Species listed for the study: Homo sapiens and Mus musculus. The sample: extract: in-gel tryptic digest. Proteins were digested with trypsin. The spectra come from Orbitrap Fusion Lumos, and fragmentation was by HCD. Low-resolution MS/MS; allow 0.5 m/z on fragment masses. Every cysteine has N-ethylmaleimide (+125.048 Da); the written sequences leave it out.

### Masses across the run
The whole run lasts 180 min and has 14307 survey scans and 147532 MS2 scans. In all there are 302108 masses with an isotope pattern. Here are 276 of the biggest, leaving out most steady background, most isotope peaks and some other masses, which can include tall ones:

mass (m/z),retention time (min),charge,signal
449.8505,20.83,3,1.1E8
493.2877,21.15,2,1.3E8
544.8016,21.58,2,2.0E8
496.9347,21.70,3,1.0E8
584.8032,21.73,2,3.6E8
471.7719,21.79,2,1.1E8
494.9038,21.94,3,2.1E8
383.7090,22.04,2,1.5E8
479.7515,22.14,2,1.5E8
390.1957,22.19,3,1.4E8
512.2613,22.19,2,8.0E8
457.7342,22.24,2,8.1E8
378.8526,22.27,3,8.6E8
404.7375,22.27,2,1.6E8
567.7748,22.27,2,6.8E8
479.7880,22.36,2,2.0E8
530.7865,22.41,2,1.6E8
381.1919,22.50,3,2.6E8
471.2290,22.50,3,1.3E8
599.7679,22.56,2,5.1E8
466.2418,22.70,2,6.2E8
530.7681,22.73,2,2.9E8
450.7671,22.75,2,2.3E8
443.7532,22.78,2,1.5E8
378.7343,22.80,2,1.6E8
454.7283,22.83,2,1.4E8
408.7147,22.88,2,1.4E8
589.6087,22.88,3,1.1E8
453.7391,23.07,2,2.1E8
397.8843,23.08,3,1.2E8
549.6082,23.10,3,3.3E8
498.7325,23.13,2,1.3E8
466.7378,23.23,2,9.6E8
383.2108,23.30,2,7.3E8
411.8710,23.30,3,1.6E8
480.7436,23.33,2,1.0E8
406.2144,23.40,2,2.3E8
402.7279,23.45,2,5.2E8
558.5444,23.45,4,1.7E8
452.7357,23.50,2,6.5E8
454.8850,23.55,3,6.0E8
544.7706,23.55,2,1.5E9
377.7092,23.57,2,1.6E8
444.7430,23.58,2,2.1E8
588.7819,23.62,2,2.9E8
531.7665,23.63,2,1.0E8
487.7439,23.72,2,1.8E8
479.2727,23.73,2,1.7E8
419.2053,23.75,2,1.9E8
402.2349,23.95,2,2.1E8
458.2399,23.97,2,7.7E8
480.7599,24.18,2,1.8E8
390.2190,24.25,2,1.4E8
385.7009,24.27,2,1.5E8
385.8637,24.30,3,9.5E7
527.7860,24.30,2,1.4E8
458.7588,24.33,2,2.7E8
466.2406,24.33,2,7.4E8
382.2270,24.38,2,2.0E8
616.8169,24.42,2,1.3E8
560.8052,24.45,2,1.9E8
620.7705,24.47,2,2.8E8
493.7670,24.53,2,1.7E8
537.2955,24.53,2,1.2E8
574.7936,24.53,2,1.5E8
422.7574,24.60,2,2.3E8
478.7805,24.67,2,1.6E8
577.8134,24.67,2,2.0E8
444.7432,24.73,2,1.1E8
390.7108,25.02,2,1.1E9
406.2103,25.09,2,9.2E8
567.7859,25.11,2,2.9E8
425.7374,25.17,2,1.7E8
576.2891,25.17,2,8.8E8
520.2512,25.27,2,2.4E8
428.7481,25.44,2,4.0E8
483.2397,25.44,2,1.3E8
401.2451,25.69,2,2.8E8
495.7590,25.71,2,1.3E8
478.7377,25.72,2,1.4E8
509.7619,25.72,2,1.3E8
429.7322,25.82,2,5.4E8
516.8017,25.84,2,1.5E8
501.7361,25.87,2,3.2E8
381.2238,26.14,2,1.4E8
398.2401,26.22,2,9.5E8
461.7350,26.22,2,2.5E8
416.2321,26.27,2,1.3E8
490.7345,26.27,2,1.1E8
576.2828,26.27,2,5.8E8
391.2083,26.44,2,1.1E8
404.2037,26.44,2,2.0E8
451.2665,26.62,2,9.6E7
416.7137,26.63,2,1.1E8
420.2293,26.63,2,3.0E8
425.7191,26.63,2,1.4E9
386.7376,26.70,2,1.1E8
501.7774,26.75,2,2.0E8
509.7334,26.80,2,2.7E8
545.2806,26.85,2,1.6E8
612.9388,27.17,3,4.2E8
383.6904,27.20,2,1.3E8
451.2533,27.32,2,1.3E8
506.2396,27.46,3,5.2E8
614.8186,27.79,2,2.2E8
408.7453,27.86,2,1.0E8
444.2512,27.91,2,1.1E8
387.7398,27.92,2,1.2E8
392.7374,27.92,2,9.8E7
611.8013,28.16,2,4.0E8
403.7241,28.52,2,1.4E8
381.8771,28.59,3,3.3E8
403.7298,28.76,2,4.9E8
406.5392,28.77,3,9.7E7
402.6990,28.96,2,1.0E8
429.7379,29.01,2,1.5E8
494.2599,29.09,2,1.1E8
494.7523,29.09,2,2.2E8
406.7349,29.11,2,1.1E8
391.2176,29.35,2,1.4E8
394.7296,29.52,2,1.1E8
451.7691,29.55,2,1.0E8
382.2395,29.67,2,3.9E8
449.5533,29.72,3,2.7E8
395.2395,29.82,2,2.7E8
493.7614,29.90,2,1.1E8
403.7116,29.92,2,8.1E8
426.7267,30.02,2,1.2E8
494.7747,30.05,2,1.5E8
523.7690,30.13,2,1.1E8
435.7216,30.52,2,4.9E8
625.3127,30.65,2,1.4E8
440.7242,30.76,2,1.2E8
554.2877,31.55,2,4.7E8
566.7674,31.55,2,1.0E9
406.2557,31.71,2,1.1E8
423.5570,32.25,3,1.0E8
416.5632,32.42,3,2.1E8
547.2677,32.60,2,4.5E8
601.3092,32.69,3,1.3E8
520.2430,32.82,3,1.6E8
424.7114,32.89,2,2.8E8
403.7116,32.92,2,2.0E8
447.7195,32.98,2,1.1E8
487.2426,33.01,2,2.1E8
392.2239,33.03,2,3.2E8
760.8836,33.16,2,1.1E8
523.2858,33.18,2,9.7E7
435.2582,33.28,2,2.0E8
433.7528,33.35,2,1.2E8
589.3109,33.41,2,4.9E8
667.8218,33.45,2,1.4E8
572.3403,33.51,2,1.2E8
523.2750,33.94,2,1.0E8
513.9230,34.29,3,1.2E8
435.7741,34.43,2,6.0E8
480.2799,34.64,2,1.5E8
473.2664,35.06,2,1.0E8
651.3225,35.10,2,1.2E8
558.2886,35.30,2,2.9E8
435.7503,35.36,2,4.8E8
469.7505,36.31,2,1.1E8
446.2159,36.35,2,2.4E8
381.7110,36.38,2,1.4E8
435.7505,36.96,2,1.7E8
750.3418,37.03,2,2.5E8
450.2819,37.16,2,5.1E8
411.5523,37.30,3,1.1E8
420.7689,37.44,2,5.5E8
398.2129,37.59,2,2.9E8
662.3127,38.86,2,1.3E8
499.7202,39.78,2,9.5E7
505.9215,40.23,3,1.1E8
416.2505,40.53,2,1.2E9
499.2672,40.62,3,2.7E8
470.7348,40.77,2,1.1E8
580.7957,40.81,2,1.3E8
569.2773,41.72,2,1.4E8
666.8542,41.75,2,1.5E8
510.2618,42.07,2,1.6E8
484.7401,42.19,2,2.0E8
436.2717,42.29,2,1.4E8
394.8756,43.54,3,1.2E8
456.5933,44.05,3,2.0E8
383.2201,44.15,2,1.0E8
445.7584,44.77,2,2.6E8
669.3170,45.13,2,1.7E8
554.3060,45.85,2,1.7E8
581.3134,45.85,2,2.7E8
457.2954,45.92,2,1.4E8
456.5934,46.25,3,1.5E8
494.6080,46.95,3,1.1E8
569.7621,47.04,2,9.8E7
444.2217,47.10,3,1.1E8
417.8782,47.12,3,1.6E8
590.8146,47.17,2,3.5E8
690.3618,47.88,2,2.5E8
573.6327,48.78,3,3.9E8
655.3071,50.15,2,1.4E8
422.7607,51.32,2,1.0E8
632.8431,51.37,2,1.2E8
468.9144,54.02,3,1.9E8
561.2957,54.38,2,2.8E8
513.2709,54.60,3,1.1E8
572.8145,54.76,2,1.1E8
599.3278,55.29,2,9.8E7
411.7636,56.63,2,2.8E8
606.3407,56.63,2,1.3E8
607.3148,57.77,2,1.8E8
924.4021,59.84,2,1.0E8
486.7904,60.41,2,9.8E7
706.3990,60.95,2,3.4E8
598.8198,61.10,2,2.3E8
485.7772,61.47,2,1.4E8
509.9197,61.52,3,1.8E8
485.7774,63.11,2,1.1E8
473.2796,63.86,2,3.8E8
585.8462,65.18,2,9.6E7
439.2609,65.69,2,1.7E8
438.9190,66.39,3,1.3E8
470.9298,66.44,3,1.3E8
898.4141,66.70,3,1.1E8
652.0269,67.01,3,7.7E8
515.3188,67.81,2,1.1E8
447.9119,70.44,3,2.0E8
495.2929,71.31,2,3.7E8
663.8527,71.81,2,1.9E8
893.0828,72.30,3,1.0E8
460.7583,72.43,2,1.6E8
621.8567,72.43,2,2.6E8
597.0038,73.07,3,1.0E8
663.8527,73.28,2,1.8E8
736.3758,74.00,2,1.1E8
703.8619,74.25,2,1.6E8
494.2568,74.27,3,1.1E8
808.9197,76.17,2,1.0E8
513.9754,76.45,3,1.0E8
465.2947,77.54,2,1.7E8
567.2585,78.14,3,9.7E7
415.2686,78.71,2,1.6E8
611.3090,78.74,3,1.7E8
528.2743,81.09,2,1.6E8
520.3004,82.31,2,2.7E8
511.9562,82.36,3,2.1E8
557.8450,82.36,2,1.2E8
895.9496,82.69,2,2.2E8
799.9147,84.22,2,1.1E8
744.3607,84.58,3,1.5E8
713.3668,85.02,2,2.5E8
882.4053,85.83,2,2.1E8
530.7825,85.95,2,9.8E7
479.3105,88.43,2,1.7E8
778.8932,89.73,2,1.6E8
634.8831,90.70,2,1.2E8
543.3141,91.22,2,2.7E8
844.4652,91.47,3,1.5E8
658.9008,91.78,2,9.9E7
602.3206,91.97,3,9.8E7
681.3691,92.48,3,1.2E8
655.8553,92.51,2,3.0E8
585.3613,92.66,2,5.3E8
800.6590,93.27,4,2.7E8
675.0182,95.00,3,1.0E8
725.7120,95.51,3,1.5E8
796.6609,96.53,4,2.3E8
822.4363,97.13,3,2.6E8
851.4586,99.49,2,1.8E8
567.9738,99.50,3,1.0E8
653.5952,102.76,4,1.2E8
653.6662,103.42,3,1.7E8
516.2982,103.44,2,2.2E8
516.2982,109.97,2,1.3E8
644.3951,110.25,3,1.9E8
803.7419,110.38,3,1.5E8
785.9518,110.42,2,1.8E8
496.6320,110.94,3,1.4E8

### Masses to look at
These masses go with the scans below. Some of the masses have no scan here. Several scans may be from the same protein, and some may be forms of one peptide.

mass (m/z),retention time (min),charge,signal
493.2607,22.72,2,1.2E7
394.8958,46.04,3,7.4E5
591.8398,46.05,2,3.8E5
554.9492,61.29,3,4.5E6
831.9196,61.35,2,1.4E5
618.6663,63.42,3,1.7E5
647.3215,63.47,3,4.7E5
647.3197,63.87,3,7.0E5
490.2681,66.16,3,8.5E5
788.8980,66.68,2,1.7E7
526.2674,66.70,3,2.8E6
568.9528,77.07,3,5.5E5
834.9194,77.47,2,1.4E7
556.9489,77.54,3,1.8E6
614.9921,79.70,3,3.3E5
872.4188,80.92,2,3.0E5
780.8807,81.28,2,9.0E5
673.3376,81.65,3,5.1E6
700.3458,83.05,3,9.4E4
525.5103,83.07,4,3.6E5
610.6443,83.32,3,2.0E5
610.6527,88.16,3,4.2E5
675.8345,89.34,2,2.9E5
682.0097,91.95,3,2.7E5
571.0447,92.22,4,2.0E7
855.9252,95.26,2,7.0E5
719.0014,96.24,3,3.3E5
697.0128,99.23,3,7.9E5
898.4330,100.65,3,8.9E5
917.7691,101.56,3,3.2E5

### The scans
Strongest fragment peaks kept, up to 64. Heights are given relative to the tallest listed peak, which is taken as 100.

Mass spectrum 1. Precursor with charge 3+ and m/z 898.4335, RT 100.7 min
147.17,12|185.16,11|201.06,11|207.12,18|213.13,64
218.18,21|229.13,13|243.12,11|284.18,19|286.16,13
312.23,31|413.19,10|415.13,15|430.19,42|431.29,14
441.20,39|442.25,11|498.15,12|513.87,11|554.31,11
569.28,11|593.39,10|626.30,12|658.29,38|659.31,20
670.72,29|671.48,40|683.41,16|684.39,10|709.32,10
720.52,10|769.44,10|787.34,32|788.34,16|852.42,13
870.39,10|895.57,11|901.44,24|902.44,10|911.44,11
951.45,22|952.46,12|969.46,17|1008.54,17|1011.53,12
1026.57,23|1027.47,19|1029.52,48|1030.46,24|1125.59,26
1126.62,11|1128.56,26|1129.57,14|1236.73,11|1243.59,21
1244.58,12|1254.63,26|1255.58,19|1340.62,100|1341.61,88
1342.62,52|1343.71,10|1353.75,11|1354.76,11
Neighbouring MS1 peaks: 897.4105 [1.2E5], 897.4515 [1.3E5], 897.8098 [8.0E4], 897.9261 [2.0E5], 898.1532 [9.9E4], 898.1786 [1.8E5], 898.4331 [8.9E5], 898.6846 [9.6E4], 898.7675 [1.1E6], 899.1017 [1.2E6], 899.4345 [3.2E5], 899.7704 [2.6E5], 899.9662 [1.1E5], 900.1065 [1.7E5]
Top hit: LEGDLTGPSVGVEVPDVELECPDAK [confident]
Marked peaks: 147.17 (y1), 218.18 (y2), 430.19 (y4), 658.29 (y5), 787.34 (y6), 1029.52 (y8), 1128.56 (y9), 1243.59 (y10), 1340.62 (y11), 720.52 (y12++), 243.12 (b2), 415.13 (b4), 870.39 (b9), 969.46 (b10), 1026.57 (b11), 1125.59 (b12), 1254.63 (b13), 1353.75 (b14), 413.19 (y4-NH3), 852.42 (b9-H2O), 951.45 (b10-H2O), 1008.54 (b11-H2O), 554.31 (b12-H2O++), 431.29 (y4 iso1), 659.31 (y5 iso1), 788.34 (y6 iso1), 952.46 (b10-H2O iso1), 1027.47 (b11 iso1), 1030.46 (y8 iso1), 1126.62 (b12 iso1), 1129.57 (y9 iso1), 1244.58 (y10 iso1), 1255.58 (b13 iso1), 1341.61 (y11 iso1), 1354.76 (b14 iso1)

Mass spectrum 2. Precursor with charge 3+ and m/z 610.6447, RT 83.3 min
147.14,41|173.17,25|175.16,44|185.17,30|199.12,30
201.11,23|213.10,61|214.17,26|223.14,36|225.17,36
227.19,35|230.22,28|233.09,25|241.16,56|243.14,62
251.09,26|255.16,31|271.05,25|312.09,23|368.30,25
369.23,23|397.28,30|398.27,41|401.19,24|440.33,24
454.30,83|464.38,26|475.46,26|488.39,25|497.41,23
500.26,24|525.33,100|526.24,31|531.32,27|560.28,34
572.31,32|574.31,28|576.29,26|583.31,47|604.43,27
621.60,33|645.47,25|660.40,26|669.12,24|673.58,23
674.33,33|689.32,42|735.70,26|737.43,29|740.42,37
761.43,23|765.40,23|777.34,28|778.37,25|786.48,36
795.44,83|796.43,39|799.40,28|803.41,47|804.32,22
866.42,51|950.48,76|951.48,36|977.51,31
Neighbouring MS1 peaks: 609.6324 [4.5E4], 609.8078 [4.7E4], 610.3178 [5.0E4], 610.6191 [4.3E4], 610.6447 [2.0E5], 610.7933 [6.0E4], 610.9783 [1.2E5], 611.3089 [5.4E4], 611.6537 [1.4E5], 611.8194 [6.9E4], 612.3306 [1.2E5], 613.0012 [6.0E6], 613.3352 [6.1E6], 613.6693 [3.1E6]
Top hit: (+26)-VDVNAPDVQAPDWHLK [fairly confident]
Marked peaks: 147.14 (y1), 397.28 (y3), 199.12 (y3++), 583.31 (y4), 795.44 (y6), 866.42 (y7), 689.32 (y12++), 241.16 (b2), 454.30 (b4), 525.33 (b5), 223.14 (b2-H2O), 213.10 (a2), 526.24 (b5 iso1), 796.43 (y6 iso1)

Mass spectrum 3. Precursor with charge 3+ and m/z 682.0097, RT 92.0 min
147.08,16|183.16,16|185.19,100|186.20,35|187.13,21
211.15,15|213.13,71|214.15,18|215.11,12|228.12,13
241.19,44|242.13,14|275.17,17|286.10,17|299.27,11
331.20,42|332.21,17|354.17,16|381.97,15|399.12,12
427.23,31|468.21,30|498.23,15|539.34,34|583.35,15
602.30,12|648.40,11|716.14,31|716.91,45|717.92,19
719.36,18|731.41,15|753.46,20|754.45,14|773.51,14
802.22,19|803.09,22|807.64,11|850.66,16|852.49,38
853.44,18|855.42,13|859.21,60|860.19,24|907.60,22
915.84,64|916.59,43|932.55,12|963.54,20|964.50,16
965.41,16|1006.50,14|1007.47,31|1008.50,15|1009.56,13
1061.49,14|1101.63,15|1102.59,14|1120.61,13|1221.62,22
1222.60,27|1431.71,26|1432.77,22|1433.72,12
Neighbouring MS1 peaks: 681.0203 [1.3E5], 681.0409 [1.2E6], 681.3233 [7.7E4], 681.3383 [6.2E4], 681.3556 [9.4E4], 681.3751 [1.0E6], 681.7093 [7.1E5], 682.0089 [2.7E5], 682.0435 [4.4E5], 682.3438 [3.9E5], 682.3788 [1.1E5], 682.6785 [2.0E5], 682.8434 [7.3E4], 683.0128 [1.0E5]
Top hit: (+26)-VDINAPDVDVQGPDWHLK [fairly confident]
Marked peaks: 147.08 (y1), 583.35 (y4), 852.49 (y7), 399.12 (y10+++), 753.46 (y13++), 602.30 (y16+++), 241.19 (b2), 354.17 (b3), 468.21 (b4), 539.34 (b5), 850.66 (b8), 731.41 (b14++), 963.54 (y8-NH3), 213.13 (a2), 853.44 (y7 iso1)

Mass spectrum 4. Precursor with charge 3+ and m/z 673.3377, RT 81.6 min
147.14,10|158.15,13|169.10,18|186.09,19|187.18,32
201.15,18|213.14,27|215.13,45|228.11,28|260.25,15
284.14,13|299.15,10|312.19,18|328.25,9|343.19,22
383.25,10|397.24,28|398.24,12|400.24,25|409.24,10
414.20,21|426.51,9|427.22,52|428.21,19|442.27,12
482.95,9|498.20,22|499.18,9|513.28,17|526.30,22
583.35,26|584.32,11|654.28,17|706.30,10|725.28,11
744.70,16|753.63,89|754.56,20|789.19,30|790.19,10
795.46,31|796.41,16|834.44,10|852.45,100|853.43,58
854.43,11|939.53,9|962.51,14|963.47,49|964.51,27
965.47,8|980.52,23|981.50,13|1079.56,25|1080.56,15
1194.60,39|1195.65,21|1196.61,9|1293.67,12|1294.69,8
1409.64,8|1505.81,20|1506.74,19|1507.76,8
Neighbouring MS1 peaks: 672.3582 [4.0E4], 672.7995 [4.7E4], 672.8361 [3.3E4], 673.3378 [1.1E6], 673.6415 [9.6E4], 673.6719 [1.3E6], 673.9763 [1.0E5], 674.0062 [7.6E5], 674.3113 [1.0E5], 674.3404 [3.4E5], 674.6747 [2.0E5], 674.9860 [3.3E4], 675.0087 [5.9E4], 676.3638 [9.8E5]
Against scan 3, the neutral mass is about 26.02 Da lighter. The peaks in common include that scan's y1, y4, y7 and y13++. Shifted by that mass: that scan's b2 to 215.13, b3 to 328.25, b4 to 442.27, b5 to 513.28.
Top hit: VDINAPDVDVQGPDWHLK [confident]
Marked peaks: 147.14 (y1), 260.25 (y2), 397.24 (y3), 583.35 (y4), 795.46 (y6), 852.45 (y7), 427.22 (y7++), 980.52 (y8), 1079.56 (y9), 1194.60 (y10), 1293.67 (y11), 1505.81 (y13), 753.63 (y13++), 789.19 (y14++), 526.30 (y14+++), 215.13 (b2), 328.25 (b3), 442.27 (b4), 513.28 (b5), 725.28 (b7), 939.53 (b9), 834.44 (y7-H2O), 962.51 (y8-H2O), 963.47 (y8-NH3), 187.18 (a2), 414.20 (a4), 584.32 (y4 iso1), 796.41 (y6 iso1), 853.43 (y7 iso1), 964.51 (y8-NH3 iso1), 981.50 (y8 iso1), 1080.56 (y9 iso1), 1195.65 (y10 iso1), 1294.69 (y11 iso1), 1506.74 (y13 iso1)

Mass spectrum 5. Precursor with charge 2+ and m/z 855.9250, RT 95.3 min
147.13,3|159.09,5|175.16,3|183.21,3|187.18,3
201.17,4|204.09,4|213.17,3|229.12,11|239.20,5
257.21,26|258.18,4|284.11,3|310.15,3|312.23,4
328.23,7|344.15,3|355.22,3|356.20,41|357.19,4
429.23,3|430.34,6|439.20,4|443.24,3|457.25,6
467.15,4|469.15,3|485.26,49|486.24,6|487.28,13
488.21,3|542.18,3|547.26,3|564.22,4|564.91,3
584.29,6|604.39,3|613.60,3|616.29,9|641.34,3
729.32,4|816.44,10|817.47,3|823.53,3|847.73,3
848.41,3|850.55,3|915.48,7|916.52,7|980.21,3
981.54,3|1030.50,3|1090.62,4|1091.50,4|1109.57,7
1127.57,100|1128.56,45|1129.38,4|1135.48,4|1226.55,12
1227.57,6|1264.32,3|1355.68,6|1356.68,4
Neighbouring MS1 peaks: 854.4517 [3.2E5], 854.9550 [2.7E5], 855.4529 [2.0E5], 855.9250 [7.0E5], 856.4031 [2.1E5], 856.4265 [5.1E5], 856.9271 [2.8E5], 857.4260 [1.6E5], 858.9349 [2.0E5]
Top hit: (ac)-VDVEVPDVSLEGPEGK [fairly confident]
Marked peaks: 147.13 (y1), 204.09 (y2), 430.34 (y4), 487.28 (y5), 616.29 (y6), 729.32 (y7), 816.44 (y8), 915.48 (y9), 1030.50 (y10), 1127.57 (y11), 1226.55 (y12), 1355.68 (y13), 257.21 (b2), 356.20 (b3), 485.26 (b4), 584.29 (b5), 187.18 (y2-NH3), 1109.57 (y11-H2O), 239.20 (b2-H2O), 467.15 (b4-H2O), 229.12 (a2), 328.23 (a3), 457.25 (a4), 357.19 (b3 iso1), 486.24 (b4 iso1), 488.21 (y5 iso1), 817.47 (y8 iso1), 1128.56 (y11 iso1), 1227.57 (y12 iso1), 1356.68 (y13 iso1)

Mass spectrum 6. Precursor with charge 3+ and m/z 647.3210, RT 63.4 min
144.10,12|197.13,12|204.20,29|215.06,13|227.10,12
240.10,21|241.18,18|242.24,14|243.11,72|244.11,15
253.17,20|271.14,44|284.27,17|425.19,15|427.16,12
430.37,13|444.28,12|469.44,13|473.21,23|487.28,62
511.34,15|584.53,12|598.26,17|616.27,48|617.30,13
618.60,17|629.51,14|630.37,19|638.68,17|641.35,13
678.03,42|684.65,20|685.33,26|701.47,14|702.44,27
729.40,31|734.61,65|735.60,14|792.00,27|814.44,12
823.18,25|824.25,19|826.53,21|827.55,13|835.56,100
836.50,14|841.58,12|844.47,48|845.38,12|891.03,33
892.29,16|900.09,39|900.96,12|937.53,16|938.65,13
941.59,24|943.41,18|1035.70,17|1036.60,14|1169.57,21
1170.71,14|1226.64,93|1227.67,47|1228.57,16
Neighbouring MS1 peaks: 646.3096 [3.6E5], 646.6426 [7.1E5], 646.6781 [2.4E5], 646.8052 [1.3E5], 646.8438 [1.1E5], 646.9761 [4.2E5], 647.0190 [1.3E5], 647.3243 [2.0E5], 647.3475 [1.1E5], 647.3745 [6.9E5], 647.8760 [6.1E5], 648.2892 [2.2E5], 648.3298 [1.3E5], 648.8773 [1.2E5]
Top hit: (ac)-VESDLKGPEVDIEGPEGK [leaning]
Marked peaks: 204.20 (y2), 430.37 (y4), 487.28 (y5), 616.27 (y6), 729.40 (y7), 844.47 (y8), 943.41 (y9), 1169.57 (y11), 1226.64 (y12), 678.03 (y13++), 734.61 (y14++), 792.00 (y15++), 835.56 (y16++), 900.09 (y17++), 271.14 (b2), 473.21 (b4), 598.26 (y6-H2O), 891.03 (y17-H2O++), 253.17 (b2-H2O), 243.11 (a2), 641.35 (parent-H2O+++), 617.30 (y6 iso1), 845.38 (y8 iso1), 1170.71 (y11 iso1), 1227.67 (y12 iso1)

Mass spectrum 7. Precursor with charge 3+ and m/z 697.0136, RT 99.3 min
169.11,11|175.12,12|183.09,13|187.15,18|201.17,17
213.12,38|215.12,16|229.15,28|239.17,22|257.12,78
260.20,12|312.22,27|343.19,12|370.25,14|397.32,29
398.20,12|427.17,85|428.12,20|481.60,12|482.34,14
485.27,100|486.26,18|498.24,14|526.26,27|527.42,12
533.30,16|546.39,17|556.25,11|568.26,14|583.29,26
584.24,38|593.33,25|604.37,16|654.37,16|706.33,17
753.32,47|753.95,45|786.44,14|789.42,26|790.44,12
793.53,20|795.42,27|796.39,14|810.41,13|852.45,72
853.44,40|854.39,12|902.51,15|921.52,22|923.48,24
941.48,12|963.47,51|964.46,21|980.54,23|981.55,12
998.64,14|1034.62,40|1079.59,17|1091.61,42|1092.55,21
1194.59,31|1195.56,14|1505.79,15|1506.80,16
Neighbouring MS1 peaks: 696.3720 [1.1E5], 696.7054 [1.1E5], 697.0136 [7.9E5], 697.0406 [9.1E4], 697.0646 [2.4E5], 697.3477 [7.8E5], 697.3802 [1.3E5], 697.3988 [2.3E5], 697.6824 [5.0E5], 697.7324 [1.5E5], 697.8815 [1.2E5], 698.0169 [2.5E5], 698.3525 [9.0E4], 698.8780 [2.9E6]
Top hit: (ac)-VDIDVPDVDVQGPDWHLK [fairly confident]
Marked peaks: 260.20 (y2), 397.32 (y3), 583.29 (y4), 795.42 (y6), 852.45 (y7), 980.54 (y8), 1079.59 (y9), 1194.59 (y10), 1505.79 (y13), 753.32 (y13++), 257.12 (b2), 370.25 (b3), 485.27 (b4), 584.24 (b5), 1506.80 (b14), 239.17 (b2-H2O), 546.39 (b10-H2O++), 229.15 (a2), 486.26 (b4 iso1), 853.44 (y7 iso1), 981.55 (y8 iso1), 1195.56 (y10 iso1)

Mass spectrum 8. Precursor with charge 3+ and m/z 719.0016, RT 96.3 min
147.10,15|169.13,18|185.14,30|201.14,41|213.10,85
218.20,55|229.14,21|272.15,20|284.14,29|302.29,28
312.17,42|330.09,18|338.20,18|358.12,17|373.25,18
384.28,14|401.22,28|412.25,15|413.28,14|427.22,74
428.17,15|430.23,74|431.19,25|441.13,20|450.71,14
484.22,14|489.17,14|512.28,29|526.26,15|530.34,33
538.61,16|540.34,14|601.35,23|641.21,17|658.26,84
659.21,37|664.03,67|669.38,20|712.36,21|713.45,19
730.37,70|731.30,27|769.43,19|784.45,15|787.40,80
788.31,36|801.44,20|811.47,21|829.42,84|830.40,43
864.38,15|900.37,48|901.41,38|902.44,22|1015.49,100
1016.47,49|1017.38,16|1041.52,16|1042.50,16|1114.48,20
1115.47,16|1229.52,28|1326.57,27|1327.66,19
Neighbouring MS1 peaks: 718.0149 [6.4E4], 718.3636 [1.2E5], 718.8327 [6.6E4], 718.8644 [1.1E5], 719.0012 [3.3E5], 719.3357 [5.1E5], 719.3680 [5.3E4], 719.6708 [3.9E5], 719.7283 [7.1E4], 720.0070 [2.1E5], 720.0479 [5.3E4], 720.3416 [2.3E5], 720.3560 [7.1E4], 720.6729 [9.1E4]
Top hit: GPFVEAEVPDVDLECPDAK [confident]
Marked peaks: 147.10 (y1), 218.20 (y2), 430.23 (y4), 658.26 (y5), 787.40 (y6), 900.37 (y7), 450.71 (y7++), 1015.49 (y8), 1114.48 (y9), 1229.52 (y10), 1326.57 (y11), 664.03 (y11++), 302.29 (b3), 401.22 (b4), 530.34 (b5), 601.35 (b6), 730.37 (b7), 829.42 (b8), 1041.52 (b10), 412.25 (y4-H2O), 284.14 (b3-H2O), 712.36 (b7-H2O), 811.47 (b8-H2O), 373.25 (a4), 801.44 (a8), 201.14 (y2-NH3 or b4++), 512.28 (b5-H2O or b10-H2O++), 431.19 (y4 iso1), 659.21 (y5 iso1), 731.30 (b7 iso1), 788.31 (y6 iso1), 830.40 (b8 iso1), 1016.47 (y8 iso1), 1115.47 (y9 iso1), 1327.66 (y11 iso1)

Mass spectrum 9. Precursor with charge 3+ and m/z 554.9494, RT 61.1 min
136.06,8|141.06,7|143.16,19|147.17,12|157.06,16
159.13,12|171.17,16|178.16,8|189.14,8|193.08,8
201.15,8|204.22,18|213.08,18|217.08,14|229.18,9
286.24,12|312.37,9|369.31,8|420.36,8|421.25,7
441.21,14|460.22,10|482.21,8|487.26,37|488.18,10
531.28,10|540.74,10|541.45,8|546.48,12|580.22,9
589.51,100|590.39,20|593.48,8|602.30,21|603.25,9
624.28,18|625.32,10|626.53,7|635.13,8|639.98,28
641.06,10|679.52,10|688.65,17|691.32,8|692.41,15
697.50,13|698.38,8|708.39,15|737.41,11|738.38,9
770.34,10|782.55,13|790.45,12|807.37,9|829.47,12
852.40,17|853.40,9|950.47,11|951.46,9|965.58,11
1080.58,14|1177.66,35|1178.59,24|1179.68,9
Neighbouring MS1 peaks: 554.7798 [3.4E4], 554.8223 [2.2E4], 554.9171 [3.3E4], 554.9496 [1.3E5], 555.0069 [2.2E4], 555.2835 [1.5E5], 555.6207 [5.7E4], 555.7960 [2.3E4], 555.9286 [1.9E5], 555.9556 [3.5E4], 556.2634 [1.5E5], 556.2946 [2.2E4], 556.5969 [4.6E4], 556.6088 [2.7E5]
Top hit: VGIDTPDIDIHGPEGK [confident]
Marked peaks: 147.17 (y1), 204.22 (y2), 487.26 (y5), 624.28 (y6), 737.41 (y7), 369.31 (y7++), 852.40 (y8), 965.58 (y9), 1080.58 (y10), 540.74 (y10++), 1177.66 (y11), 589.51 (y11++), 639.98 (y12++), 697.50 (y13++), 782.55 (y15++), 157.06 (b2), 698.38 (b7), 488.18 (y5 iso1), 625.32 (y6 iso1), 853.40 (y8 iso1), 1178.59 (y11 iso1)

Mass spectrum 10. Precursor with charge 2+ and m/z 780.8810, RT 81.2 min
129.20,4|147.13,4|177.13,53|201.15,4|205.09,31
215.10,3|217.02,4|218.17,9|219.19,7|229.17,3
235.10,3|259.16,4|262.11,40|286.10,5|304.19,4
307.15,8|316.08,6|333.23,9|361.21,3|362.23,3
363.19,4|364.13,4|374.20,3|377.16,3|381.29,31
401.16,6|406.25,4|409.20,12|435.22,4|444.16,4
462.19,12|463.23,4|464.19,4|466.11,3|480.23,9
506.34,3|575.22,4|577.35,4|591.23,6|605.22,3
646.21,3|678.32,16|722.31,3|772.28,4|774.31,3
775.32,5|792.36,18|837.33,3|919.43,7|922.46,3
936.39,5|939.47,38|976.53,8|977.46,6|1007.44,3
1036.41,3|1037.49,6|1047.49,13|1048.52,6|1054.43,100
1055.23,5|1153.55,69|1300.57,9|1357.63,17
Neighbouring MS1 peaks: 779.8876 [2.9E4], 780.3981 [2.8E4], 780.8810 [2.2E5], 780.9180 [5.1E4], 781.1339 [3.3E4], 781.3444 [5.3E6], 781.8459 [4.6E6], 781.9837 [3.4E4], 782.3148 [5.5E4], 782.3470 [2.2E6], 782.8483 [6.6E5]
Top hit: GDLDIAGPNLEGDFK [fairly confident]
Marked peaks: 147.13 (y1), 409.20 (y3), 466.11 (y4), 919.43 (y8), 976.53 (y9), 1047.49 (y10), 286.10 (b3), 401.16 (b4), 129.20 (y1-H2O), 577.35 (y5-H2O), 480.23 (y9-H2O++ or y9-NH3++), 977.46 (y9 iso1), 1048.52 (y10 iso1)

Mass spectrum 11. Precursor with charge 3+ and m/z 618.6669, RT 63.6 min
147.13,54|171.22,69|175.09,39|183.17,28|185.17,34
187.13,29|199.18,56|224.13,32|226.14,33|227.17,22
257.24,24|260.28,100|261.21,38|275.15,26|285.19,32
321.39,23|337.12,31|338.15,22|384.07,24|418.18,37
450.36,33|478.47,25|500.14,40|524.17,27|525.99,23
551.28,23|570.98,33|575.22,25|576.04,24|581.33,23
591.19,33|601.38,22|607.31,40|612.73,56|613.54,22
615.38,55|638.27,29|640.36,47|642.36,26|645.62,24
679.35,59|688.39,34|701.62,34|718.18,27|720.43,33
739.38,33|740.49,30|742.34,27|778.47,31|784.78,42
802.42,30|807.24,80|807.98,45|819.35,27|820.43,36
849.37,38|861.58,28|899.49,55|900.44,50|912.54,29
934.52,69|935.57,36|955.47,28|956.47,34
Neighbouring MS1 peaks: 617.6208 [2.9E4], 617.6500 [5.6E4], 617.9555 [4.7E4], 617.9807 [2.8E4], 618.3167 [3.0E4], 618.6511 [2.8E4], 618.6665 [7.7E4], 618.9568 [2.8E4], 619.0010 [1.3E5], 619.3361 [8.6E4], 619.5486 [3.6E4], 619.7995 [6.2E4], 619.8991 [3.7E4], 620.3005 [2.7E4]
Top hit: (ac)-AKGEVDVDVPKLEGDLK [leaning]
Marked peaks: 147.13 (y1), 260.28 (y2), 802.42 (y7), 899.49 (y8), 450.36 (y8++), 500.14 (y9++), 607.31 (y11++), 778.47 (y14++), 807.24 (y15++), 581.33 (y16+++), 642.36 (b6), 955.47 (b9), 478.47 (b9++), 591.19 (b11++), 638.27 (b12-H2O++), 612.73 (parent-H2O+++)

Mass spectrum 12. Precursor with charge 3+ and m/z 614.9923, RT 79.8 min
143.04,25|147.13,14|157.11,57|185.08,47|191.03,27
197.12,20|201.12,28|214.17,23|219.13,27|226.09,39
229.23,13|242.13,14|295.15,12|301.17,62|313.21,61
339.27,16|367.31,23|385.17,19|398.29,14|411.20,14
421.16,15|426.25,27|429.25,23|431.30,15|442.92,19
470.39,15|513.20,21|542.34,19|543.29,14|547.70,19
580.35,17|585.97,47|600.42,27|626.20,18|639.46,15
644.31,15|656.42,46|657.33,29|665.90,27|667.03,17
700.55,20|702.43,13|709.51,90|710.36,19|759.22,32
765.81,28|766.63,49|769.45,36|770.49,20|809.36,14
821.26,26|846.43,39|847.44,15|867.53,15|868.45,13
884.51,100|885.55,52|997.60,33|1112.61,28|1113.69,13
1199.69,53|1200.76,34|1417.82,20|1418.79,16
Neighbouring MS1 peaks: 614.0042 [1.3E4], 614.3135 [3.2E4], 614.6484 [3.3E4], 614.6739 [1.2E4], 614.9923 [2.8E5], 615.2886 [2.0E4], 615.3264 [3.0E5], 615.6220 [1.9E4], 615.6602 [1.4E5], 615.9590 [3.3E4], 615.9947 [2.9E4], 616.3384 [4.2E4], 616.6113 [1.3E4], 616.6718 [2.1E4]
Top hit: SPQISMSDIDLNLKGPK [confident]
Marked peaks: 147.13 (y1), 301.17 (y3), 429.25 (y4), 542.34 (y5), 656.42 (y6), 769.45 (y7), 884.51 (y8), 442.92 (y8++), 997.60 (y9), 1112.61 (y10), 1199.69 (y11), 600.42 (y11++), 665.90 (y12++), 1417.82 (y13), 709.51 (y13++), 765.81 (y14++), 185.08 (b2), 313.21 (b3), 426.25 (b4), 513.20 (b5), 644.31 (b6), 846.43 (b8), 226.09 (y2-H2O), 411.20 (y4-H2O), 639.46 (y6-NH3), 867.53 (y8-NH3), 700.55 (y13-H2O++), 295.15 (b3-H2O), 157.11 (a2), 398.29 (a4), 770.49 (y7 iso1), 847.44 (b8 iso1), 885.55 (y8 iso1), 1113.69 (y10 iso1), 1200.76 (y11 iso1), 1418.79 (y13 iso1)

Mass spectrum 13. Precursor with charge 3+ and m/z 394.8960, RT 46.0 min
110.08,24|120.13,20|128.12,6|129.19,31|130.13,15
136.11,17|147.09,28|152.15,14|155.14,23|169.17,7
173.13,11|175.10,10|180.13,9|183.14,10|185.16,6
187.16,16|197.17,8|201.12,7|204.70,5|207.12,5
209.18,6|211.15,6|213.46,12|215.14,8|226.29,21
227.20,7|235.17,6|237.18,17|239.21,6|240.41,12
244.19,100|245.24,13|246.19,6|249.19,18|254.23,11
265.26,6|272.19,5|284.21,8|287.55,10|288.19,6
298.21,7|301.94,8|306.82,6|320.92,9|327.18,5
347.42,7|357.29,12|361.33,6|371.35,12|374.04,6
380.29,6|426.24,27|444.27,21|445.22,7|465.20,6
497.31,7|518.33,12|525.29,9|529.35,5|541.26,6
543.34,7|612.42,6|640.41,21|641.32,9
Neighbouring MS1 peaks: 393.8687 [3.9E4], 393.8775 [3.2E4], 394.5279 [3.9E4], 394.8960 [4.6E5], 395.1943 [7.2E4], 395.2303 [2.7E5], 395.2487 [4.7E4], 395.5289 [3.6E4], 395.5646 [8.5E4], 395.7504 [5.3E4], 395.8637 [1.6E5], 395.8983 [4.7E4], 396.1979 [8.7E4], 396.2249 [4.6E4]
Top hit: (+26)-VKGDVDVSLPK [fairly confident]
Marked peaks: 147.09 (y1), 244.19 (y2), 357.29 (y3), 444.27 (y4), 543.34 (y5), 272.19 (y5++), 529.35 (y10++), 254.23 (b2), 426.24 (b4), 525.29 (b5), 129.19 (y1-H2O), 237.18 (b2-NH3), 320.92 (b6++ or y6-H2O++), 640.41 (b6 or y6-H2O), 445.22 (y4 iso1)

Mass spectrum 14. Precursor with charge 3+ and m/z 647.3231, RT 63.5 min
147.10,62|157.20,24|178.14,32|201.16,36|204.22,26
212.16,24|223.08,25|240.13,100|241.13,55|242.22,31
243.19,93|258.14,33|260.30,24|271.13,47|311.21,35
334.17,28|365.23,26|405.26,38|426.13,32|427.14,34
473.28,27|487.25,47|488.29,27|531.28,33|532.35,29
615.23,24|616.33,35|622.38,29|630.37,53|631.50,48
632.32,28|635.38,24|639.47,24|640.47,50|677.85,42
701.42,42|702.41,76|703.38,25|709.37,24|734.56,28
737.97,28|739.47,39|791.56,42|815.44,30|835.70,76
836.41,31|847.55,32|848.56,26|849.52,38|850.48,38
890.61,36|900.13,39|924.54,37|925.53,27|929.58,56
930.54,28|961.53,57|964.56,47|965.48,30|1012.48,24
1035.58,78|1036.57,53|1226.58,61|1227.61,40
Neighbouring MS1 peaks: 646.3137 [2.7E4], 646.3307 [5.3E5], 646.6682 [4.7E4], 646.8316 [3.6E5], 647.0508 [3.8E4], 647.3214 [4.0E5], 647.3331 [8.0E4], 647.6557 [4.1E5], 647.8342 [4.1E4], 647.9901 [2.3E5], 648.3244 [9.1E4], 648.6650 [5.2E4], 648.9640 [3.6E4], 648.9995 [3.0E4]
Top hit: (ac)-VESDLKGPEVDIEGPEGK [fairly confident]
Marked peaks: 147.10 (y1), 204.22 (y2), 487.25 (y5), 616.33 (y6), 365.23 (y7++), 1226.58 (y12), 677.85 (y13++), 734.56 (y14++), 835.70 (y16++), 900.13 (y17++), 271.13 (b2), 473.28 (b4), 243.19 (a2), 1227.61 (y12 iso1)

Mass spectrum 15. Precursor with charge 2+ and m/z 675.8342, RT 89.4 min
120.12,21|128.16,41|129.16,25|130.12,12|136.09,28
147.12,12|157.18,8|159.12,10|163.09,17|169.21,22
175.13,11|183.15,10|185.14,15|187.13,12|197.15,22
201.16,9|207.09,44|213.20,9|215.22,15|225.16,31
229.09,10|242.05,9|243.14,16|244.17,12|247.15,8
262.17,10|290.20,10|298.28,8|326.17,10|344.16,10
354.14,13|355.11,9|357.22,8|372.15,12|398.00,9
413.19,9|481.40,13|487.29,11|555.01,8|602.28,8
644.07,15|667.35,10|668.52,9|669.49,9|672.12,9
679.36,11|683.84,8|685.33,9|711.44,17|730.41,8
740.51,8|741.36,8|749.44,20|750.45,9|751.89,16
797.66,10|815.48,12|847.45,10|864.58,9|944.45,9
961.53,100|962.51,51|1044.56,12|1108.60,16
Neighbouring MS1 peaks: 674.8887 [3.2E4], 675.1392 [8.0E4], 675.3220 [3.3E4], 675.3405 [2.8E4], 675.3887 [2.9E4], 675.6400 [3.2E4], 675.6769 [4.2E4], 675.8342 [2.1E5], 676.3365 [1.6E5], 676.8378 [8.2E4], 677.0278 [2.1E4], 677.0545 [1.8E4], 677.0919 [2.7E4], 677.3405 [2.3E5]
Top hit: (ac)-ISM(ox)PDFDLNLK [leaning]
Marked peaks: 147.12 (y1), 749.44 (y6), 864.58 (y7), 961.53 (y8), 481.40 (y8++), 1108.60 (y9), 555.01 (y9++), 243.14 (b2), 357.22 (y3-NH3), 847.45 (y7-NH3), 944.45 (y8-NH3), 225.16 (b2-H2O), 372.15 (b3-H2O), 128.16 (a1), 215.22 (a2), 487.29 (b4 or y4), 602.28 (b5 or y5), 120.12 (imm. F), 750.45 (y6 iso1), 962.51 (y8 iso1)

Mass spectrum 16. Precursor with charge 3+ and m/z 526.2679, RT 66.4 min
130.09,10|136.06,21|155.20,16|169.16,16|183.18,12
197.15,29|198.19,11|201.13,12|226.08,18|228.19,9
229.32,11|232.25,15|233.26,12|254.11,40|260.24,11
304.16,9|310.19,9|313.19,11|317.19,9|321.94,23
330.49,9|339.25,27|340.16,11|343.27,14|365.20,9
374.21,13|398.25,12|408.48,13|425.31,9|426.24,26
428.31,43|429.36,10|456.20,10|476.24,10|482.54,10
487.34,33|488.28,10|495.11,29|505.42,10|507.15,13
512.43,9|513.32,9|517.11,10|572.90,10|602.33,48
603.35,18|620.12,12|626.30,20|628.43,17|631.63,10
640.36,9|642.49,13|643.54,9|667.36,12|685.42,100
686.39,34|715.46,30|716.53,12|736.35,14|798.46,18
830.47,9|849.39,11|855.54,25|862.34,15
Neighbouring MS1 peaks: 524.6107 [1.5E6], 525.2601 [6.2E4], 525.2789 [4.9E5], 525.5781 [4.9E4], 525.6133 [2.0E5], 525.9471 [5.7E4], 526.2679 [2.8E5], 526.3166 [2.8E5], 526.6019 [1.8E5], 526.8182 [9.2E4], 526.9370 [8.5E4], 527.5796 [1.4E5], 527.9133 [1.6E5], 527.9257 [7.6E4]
Compared with scan 12, this peptide measures about 266.17 Da lighter. Shared peaks include scan 12's b3, b4 and b5.
Top hit: SPQISM(ox)SDIDLNLK [confident]
Marked peaks: 260.24 (y2), 374.21 (y3), 487.34 (y4), 602.33 (y5), 715.46 (y6), 830.47 (y7), 313.19 (b3), 426.24 (b4), 513.32 (b5), 862.34 (b8), 130.09 (y1-NH3), 398.25 (a4), 603.35 (y5 iso1), 716.53 (y6 iso1)

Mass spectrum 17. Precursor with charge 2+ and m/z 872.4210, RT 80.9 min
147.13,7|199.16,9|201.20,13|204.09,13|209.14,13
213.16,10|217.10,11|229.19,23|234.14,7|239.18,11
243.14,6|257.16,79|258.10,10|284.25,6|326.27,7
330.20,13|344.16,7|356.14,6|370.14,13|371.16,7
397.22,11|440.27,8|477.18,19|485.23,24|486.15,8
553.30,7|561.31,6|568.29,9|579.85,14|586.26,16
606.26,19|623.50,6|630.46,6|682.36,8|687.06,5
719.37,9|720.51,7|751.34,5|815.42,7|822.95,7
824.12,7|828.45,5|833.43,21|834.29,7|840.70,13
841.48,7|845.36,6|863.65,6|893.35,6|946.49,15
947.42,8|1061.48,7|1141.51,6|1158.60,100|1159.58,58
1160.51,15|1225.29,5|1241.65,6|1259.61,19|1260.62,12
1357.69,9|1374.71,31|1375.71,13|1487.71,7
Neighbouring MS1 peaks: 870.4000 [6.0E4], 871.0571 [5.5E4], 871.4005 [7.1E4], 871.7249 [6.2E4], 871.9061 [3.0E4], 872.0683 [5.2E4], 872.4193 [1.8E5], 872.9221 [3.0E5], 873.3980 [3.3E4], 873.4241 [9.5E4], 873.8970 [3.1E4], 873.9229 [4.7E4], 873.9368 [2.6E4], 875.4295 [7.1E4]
Top hit: (ac)-VDIDTPDINIEGSEGK [leaning]
Marked peaks: 147.13 (y1), 204.09 (y2), 477.18 (y5), 606.26 (y6), 719.37 (y7), 833.43 (y8), 946.49 (y9), 1061.48 (y10), 1158.60 (y11), 579.85 (y11++), 1259.61 (y12), 630.46 (y12++), 1374.71 (y13), 1487.71 (y14), 257.16 (b2), 370.14 (b3), 485.23 (b4), 586.26 (b5), 815.42 (y8-H2O), 1141.51 (y11-NH3), 1241.65 (y12-H2O), 1357.69 (y13-NH3), 239.18 (b2-H2O), 568.29 (b5-H2O), 893.35 (b8-H2O), 229.19 (a2), 863.65 (parent-H2O++), 486.15 (b4 iso1), 834.29 (y8 iso1), 947.42 (y9 iso1), 1159.58 (y11 iso1), 1260.62 (y12 iso1), 1375.71 (y13 iso1)

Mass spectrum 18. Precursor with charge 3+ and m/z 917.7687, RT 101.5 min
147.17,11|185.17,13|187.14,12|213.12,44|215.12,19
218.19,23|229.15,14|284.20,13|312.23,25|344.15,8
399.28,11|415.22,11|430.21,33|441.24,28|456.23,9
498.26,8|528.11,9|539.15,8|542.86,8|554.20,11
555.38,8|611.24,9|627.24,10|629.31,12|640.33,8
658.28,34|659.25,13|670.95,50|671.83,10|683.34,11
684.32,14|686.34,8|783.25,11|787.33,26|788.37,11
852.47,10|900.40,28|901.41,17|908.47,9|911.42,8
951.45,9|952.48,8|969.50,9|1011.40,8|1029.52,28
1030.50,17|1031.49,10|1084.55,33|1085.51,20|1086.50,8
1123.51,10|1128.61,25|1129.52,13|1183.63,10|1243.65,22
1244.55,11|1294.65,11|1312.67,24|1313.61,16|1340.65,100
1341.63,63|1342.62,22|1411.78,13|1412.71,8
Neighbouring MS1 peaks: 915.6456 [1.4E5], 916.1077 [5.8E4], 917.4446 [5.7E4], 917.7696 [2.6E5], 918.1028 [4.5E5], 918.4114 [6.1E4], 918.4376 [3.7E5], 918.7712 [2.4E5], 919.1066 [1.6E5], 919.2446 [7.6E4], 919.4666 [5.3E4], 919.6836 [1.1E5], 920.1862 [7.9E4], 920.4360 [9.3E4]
Top hit: LEGDLTGPSVDVEVPDVELECPDAK [confident]
Marked peaks: 147.17 (y1), 218.19 (y2), 430.21 (y4), 658.28 (y5), 787.33 (y6), 900.40 (y7), 1029.52 (y8), 1128.61 (y9), 1243.65 (y10), 1340.65 (y11), 670.95 (y11++), 415.22 (b4), 629.31 (b6), 686.34 (b7), 969.50 (b10), 1084.55 (b11), 1183.63 (b12), 1312.67 (b13), 1411.78 (b14), 640.33 (y5-H2O), 611.24 (b6-H2O), 852.47 (b9-H2O), 951.45 (b10-H2O), 215.12 (a2), 911.42 (parent-H2O+++), 659.25 (y5 iso1), 788.37 (y6 iso1), 901.41 (y7 iso1), 1030.50 (y8 iso1), 1085.51 (b11 iso1), 1129.52 (y9 iso1), 1244.55 (y10 iso1), 1313.61 (b13 iso1), 1341.63 (y11 iso1), 1412.71 (b14 iso1)

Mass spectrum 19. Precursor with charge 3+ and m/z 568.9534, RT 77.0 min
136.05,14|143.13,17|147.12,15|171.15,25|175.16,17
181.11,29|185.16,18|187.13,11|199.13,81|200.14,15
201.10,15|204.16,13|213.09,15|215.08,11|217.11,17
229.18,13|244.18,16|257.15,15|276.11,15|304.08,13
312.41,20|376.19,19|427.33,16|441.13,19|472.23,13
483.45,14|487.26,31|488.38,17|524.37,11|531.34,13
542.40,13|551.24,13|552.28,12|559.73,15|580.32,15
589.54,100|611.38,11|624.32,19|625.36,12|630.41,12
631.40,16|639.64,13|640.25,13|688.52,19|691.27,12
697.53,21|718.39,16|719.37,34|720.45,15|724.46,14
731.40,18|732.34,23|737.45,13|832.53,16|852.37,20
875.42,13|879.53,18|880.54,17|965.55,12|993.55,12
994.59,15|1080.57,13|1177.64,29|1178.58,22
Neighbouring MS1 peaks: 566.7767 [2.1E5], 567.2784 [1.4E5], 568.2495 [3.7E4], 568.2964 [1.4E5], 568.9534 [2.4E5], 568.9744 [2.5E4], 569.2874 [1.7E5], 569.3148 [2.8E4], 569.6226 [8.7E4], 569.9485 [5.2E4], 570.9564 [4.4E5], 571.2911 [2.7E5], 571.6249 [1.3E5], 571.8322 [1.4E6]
Relative to scan 9, this peptide measures about 42.01 Da heavier. Shared peaks include scan 9's y6, y7, y8, y9, y10, y11, y11++ and y13++. Shifted by that mass: scan 9's b2 to 199.13.
Top hit: (ac)-VGIDTPDIDIHGPEGK [fairly confident]
Marked peaks: 147.12 (y1), 204.16 (y2), 487.26 (y5), 244.18 (y5++), 624.32 (y6), 737.45 (y7), 852.37 (y8), 965.55 (y9), 483.45 (y9++), 1080.57 (y10), 1177.64 (y11), 589.54 (y11++), 697.53 (y13++), 199.13 (b2), 187.13 (y2-NH3), 719.37 (y7-H2O), 181.11 (b2-H2O), 171.15 (a2), 720.45 (y7-H2O iso1), 1178.58 (y11 iso1)

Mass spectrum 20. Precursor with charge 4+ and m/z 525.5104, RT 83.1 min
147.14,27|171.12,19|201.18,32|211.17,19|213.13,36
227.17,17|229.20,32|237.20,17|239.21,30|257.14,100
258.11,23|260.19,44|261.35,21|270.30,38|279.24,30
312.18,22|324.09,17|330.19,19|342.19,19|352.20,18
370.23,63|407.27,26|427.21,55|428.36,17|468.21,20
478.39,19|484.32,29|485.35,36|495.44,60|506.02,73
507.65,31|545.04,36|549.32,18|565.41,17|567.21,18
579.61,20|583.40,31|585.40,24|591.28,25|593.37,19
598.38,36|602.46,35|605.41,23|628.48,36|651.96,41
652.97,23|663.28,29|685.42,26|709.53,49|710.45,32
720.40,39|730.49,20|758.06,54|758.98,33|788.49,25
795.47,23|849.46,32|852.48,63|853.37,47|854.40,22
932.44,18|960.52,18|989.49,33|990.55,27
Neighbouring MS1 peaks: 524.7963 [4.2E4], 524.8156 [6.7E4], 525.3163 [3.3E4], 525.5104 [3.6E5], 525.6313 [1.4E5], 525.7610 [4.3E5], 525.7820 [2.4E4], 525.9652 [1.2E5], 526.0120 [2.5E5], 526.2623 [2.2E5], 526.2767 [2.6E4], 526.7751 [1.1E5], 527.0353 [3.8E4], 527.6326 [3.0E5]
Top hit: (ac)-VDINTPDVDVHGPDWHLK [fairly confident]
Marked peaks: 147.14 (y1), 260.19 (y2), 583.40 (y4), 795.47 (y6), 852.48 (y7), 989.49 (y8), 495.44 (y8++), 545.04 (y9++), 602.46 (y10++), 651.96 (y11++), 709.53 (y12++), 758.06 (y13++), 257.14 (b2), 370.23 (b3), 484.32 (b4), 585.40 (b5), 565.41 (y4-H2O), 593.37 (y10-H2O++), 239.21 (b2-H2O), 352.20 (b3-H2O), 567.21 (b5-H2O), 229.20 (a2), 342.19 (a3)

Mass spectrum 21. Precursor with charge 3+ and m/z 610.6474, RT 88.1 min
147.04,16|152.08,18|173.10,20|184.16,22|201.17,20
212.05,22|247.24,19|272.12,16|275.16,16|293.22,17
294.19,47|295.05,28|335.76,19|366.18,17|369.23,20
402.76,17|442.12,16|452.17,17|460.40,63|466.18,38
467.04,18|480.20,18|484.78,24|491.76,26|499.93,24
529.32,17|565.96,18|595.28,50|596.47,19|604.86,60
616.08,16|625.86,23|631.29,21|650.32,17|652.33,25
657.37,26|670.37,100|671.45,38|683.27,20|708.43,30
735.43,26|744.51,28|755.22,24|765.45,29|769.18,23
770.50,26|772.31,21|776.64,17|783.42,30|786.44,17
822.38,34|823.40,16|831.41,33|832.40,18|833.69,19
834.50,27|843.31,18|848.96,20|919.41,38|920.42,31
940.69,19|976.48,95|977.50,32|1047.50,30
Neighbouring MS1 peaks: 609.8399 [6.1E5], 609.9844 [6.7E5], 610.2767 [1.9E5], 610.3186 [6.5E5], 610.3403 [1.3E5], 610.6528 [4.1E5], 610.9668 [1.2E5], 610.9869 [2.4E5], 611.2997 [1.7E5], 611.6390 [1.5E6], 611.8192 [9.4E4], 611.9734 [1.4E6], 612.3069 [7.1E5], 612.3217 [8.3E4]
Relative to scan 10, this peptide measures about 269.17 Da heavier. Recurring here: scan 10's y1, y4, y8, y9 and y10. Shifted by that mass: scan 10's b4 to 670.37 (b6 here).
Top hit: (ac)-VKGDLDIAGPNLEGDFK [fairly confident]
Marked peaks: 147.04 (y1), 294.19 (y2), 466.18 (y4), 595.28 (y5), 708.43 (y6), 822.38 (y7), 919.41 (y8), 460.40 (y8++), 976.48 (y9), 1047.50 (y10), 670.37 (b6), 335.76 (b6++), 783.42 (b7), 769.18 (b15++), 652.33 (b6-H2O), 765.45 (b7-H2O), 604.86 (parent-H2O+++), 596.47 (y5 iso1), 671.45 (b6 iso1), 823.40 (y7 iso1), 977.50 (y9 iso1)

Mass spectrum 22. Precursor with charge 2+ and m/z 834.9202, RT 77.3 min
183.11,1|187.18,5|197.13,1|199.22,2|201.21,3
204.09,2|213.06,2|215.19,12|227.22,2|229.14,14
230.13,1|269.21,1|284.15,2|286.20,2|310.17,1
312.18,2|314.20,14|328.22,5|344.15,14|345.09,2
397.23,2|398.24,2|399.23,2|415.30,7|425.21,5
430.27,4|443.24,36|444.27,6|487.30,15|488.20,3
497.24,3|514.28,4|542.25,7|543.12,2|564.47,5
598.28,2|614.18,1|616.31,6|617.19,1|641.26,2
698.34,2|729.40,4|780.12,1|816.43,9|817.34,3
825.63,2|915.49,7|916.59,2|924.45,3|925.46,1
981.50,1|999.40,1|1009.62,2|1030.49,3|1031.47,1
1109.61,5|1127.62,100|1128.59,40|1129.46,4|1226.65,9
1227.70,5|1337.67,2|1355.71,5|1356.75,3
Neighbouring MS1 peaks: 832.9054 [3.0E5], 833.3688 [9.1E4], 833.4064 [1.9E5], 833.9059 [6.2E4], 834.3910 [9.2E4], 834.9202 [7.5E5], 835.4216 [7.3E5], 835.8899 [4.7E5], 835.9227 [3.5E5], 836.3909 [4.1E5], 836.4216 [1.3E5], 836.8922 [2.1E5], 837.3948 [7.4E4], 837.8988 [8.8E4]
Relative to scan 5, this peptide measures about 42.01 Da lighter. Recurring here: scan 5's y6, y7, y8, y9, y10, y11, y12 and y13. Moved by the same mass: that scan's b2 to 215.19, b3 to 314.20, b4 to 443.24, b5 to 542.25.
Top hit: VDVEVPDVSLEGPEGK [confident]
Marked peaks: 204.09 (y2), 430.27 (y4), 487.30 (y5), 616.31 (y6), 729.40 (y7), 816.43 (y8), 915.49 (y9), 1030.49 (y10), 1127.62 (y11), 564.47 (y11++), 1226.65 (y12), 1355.71 (y13), 215.19 (b2), 314.20 (b3), 443.24 (b4), 542.25 (b5), 1109.61 (y11-H2O), 197.13 (b2-H2O), 425.21 (b4-H2O), 286.20 (a3), 415.30 (a4), 514.28 (a5), 444.27 (b4 iso1), 488.20 (y5 iso1), 543.12 (b5 iso1), 617.19 (y6 iso1), 817.34 (y8 iso1), 916.59 (y9 iso1), 1031.47 (y10 iso1), 1128.59 (y11 iso1), 1227.70 (y12 iso1), 1356.75 (y13 iso1)

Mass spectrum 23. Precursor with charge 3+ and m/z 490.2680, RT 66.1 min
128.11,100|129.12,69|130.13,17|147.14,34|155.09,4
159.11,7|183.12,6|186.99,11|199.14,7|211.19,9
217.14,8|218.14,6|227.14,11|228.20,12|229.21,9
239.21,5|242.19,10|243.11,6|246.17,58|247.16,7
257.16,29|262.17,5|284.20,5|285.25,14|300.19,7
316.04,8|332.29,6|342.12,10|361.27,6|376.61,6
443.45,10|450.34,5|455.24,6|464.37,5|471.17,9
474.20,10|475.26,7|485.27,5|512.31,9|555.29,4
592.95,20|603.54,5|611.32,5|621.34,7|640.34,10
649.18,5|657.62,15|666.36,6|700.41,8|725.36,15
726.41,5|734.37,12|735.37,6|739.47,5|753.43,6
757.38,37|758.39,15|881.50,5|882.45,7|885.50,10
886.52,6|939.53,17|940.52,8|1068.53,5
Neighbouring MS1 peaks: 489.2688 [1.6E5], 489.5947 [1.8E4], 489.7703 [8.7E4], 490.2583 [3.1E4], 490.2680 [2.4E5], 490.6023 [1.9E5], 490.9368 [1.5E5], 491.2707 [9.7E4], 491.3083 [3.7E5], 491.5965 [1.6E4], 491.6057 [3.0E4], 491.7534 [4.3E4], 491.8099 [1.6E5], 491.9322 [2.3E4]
Top hit: (ac)-LEGELKGPELDVK [fairly confident]
Marked peaks: 147.14 (y1), 246.17 (y2), 361.27 (y3), 474.20 (y4), 700.41 (y6), 757.38 (y7), 885.50 (y8), 443.45 (y8++), 592.95 (y11++), 657.62 (y12++), 285.25 (b2), 342.12 (b3), 471.17 (b4), 228.20 (y2-H2O), 128.11 (a1), 257.16 (a2), 758.39 (y7 iso1), 886.52 (y8 iso1)

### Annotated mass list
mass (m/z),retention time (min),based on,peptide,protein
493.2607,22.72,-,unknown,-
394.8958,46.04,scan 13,(+26)-VKGDVDVSLPK,AHNAK
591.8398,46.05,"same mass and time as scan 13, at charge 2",(+26)-VKGDVDVSLPK,AHNAK
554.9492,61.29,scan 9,VGIDTPDIDIHGPEGK,AHNAK
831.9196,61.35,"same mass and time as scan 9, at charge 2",VGIDTPDIDIHGPEGK,AHNAK
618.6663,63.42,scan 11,(ac)-AKGEVDVDVPKLEGDLK (uncertain),"AHNAK, if the peptide is right"
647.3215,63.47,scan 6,(ac)-VESDLKGPEVDIEGPEGK (uncertain),"AHNAK, if the peptide is right"
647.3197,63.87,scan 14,(ac)-VESDLKGPEVDIEGPEGK,AHNAK
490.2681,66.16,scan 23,(ac)-LEGELKGPELDVK,AHNAK
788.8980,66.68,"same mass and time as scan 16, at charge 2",SPQISM(ox)SDIDLNLK,AHNAK
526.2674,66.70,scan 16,SPQISM(ox)SDIDLNLK,AHNAK
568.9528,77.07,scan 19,(ac)-VGIDTPDIDIHGPEGK,AHNAK
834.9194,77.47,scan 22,VDVEVPDVSLEGPEGK,AHNAK
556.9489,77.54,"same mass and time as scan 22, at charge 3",VDVEVPDVSLEGPEGK,AHNAK
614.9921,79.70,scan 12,SPQISMSDIDLNLKGPK,AHNAK
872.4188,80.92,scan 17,(ac)-VDIDTPDINIEGSEGK (uncertain),"AHNAK, if the peptide is right"
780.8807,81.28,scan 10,GDLDIAGPNLEGDFK,AHNAK
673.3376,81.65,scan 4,VDINAPDVDVQGPDWHLK,AHNAK
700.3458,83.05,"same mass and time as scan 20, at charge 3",(ac)-VDINTPDVDVHGPDWHLK,AHNAK
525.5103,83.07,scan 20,(ac)-VDINTPDVDVHGPDWHLK,AHNAK
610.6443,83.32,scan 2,(+26)-VDVNAPDVQAPDWHLK,AHNAK
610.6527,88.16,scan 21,(ac)-VKGDLDIAGPNLEGDFK,AHNAK
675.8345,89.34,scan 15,(ac)-ISM(ox)PDFDLNLK (uncertain),"AHNAK, if the peptide is right"
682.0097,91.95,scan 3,(+26)-VDINAPDVDVQGPDWHLK,AHNAK
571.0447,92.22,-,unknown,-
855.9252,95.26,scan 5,(ac)-VDVEVPDVSLEGPEGK,AHNAK
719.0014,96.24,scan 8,GPFVEAEVPDVDLECPDAK,AHNAK
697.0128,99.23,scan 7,(ac)-VDIDVPDVDVQGPDWHLK,AHNAK
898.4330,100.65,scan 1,LEGDLTGPSVGVEVPDVELECPDAK,AHNAK
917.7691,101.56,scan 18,LEGDLTGPSVDVEVPDVELECPDAK,AHNAK

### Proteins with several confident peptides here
- Scans 1, 2, 3, 4, 5, 7, 8, 9, 10, 12, 13, 14, 16, 18, 19, 20, 21, 22 and 23: 16 peptides of Neuroblast differentiation-associated protein AHNAK (AHNAK, Q09666, Homo sapiens). These scans cover residues 1290-1305, 1819-1837, 1880-1904, 2131-2166, 2337-2349, 2494-2509, 3132-3149, 3429-3445, 4170-4187, 4484-4501, 4516-4532, 4560-4575 and 4762-4779 of its 5890 residues. Scans 6, 11, 15 and 17 may belong here too.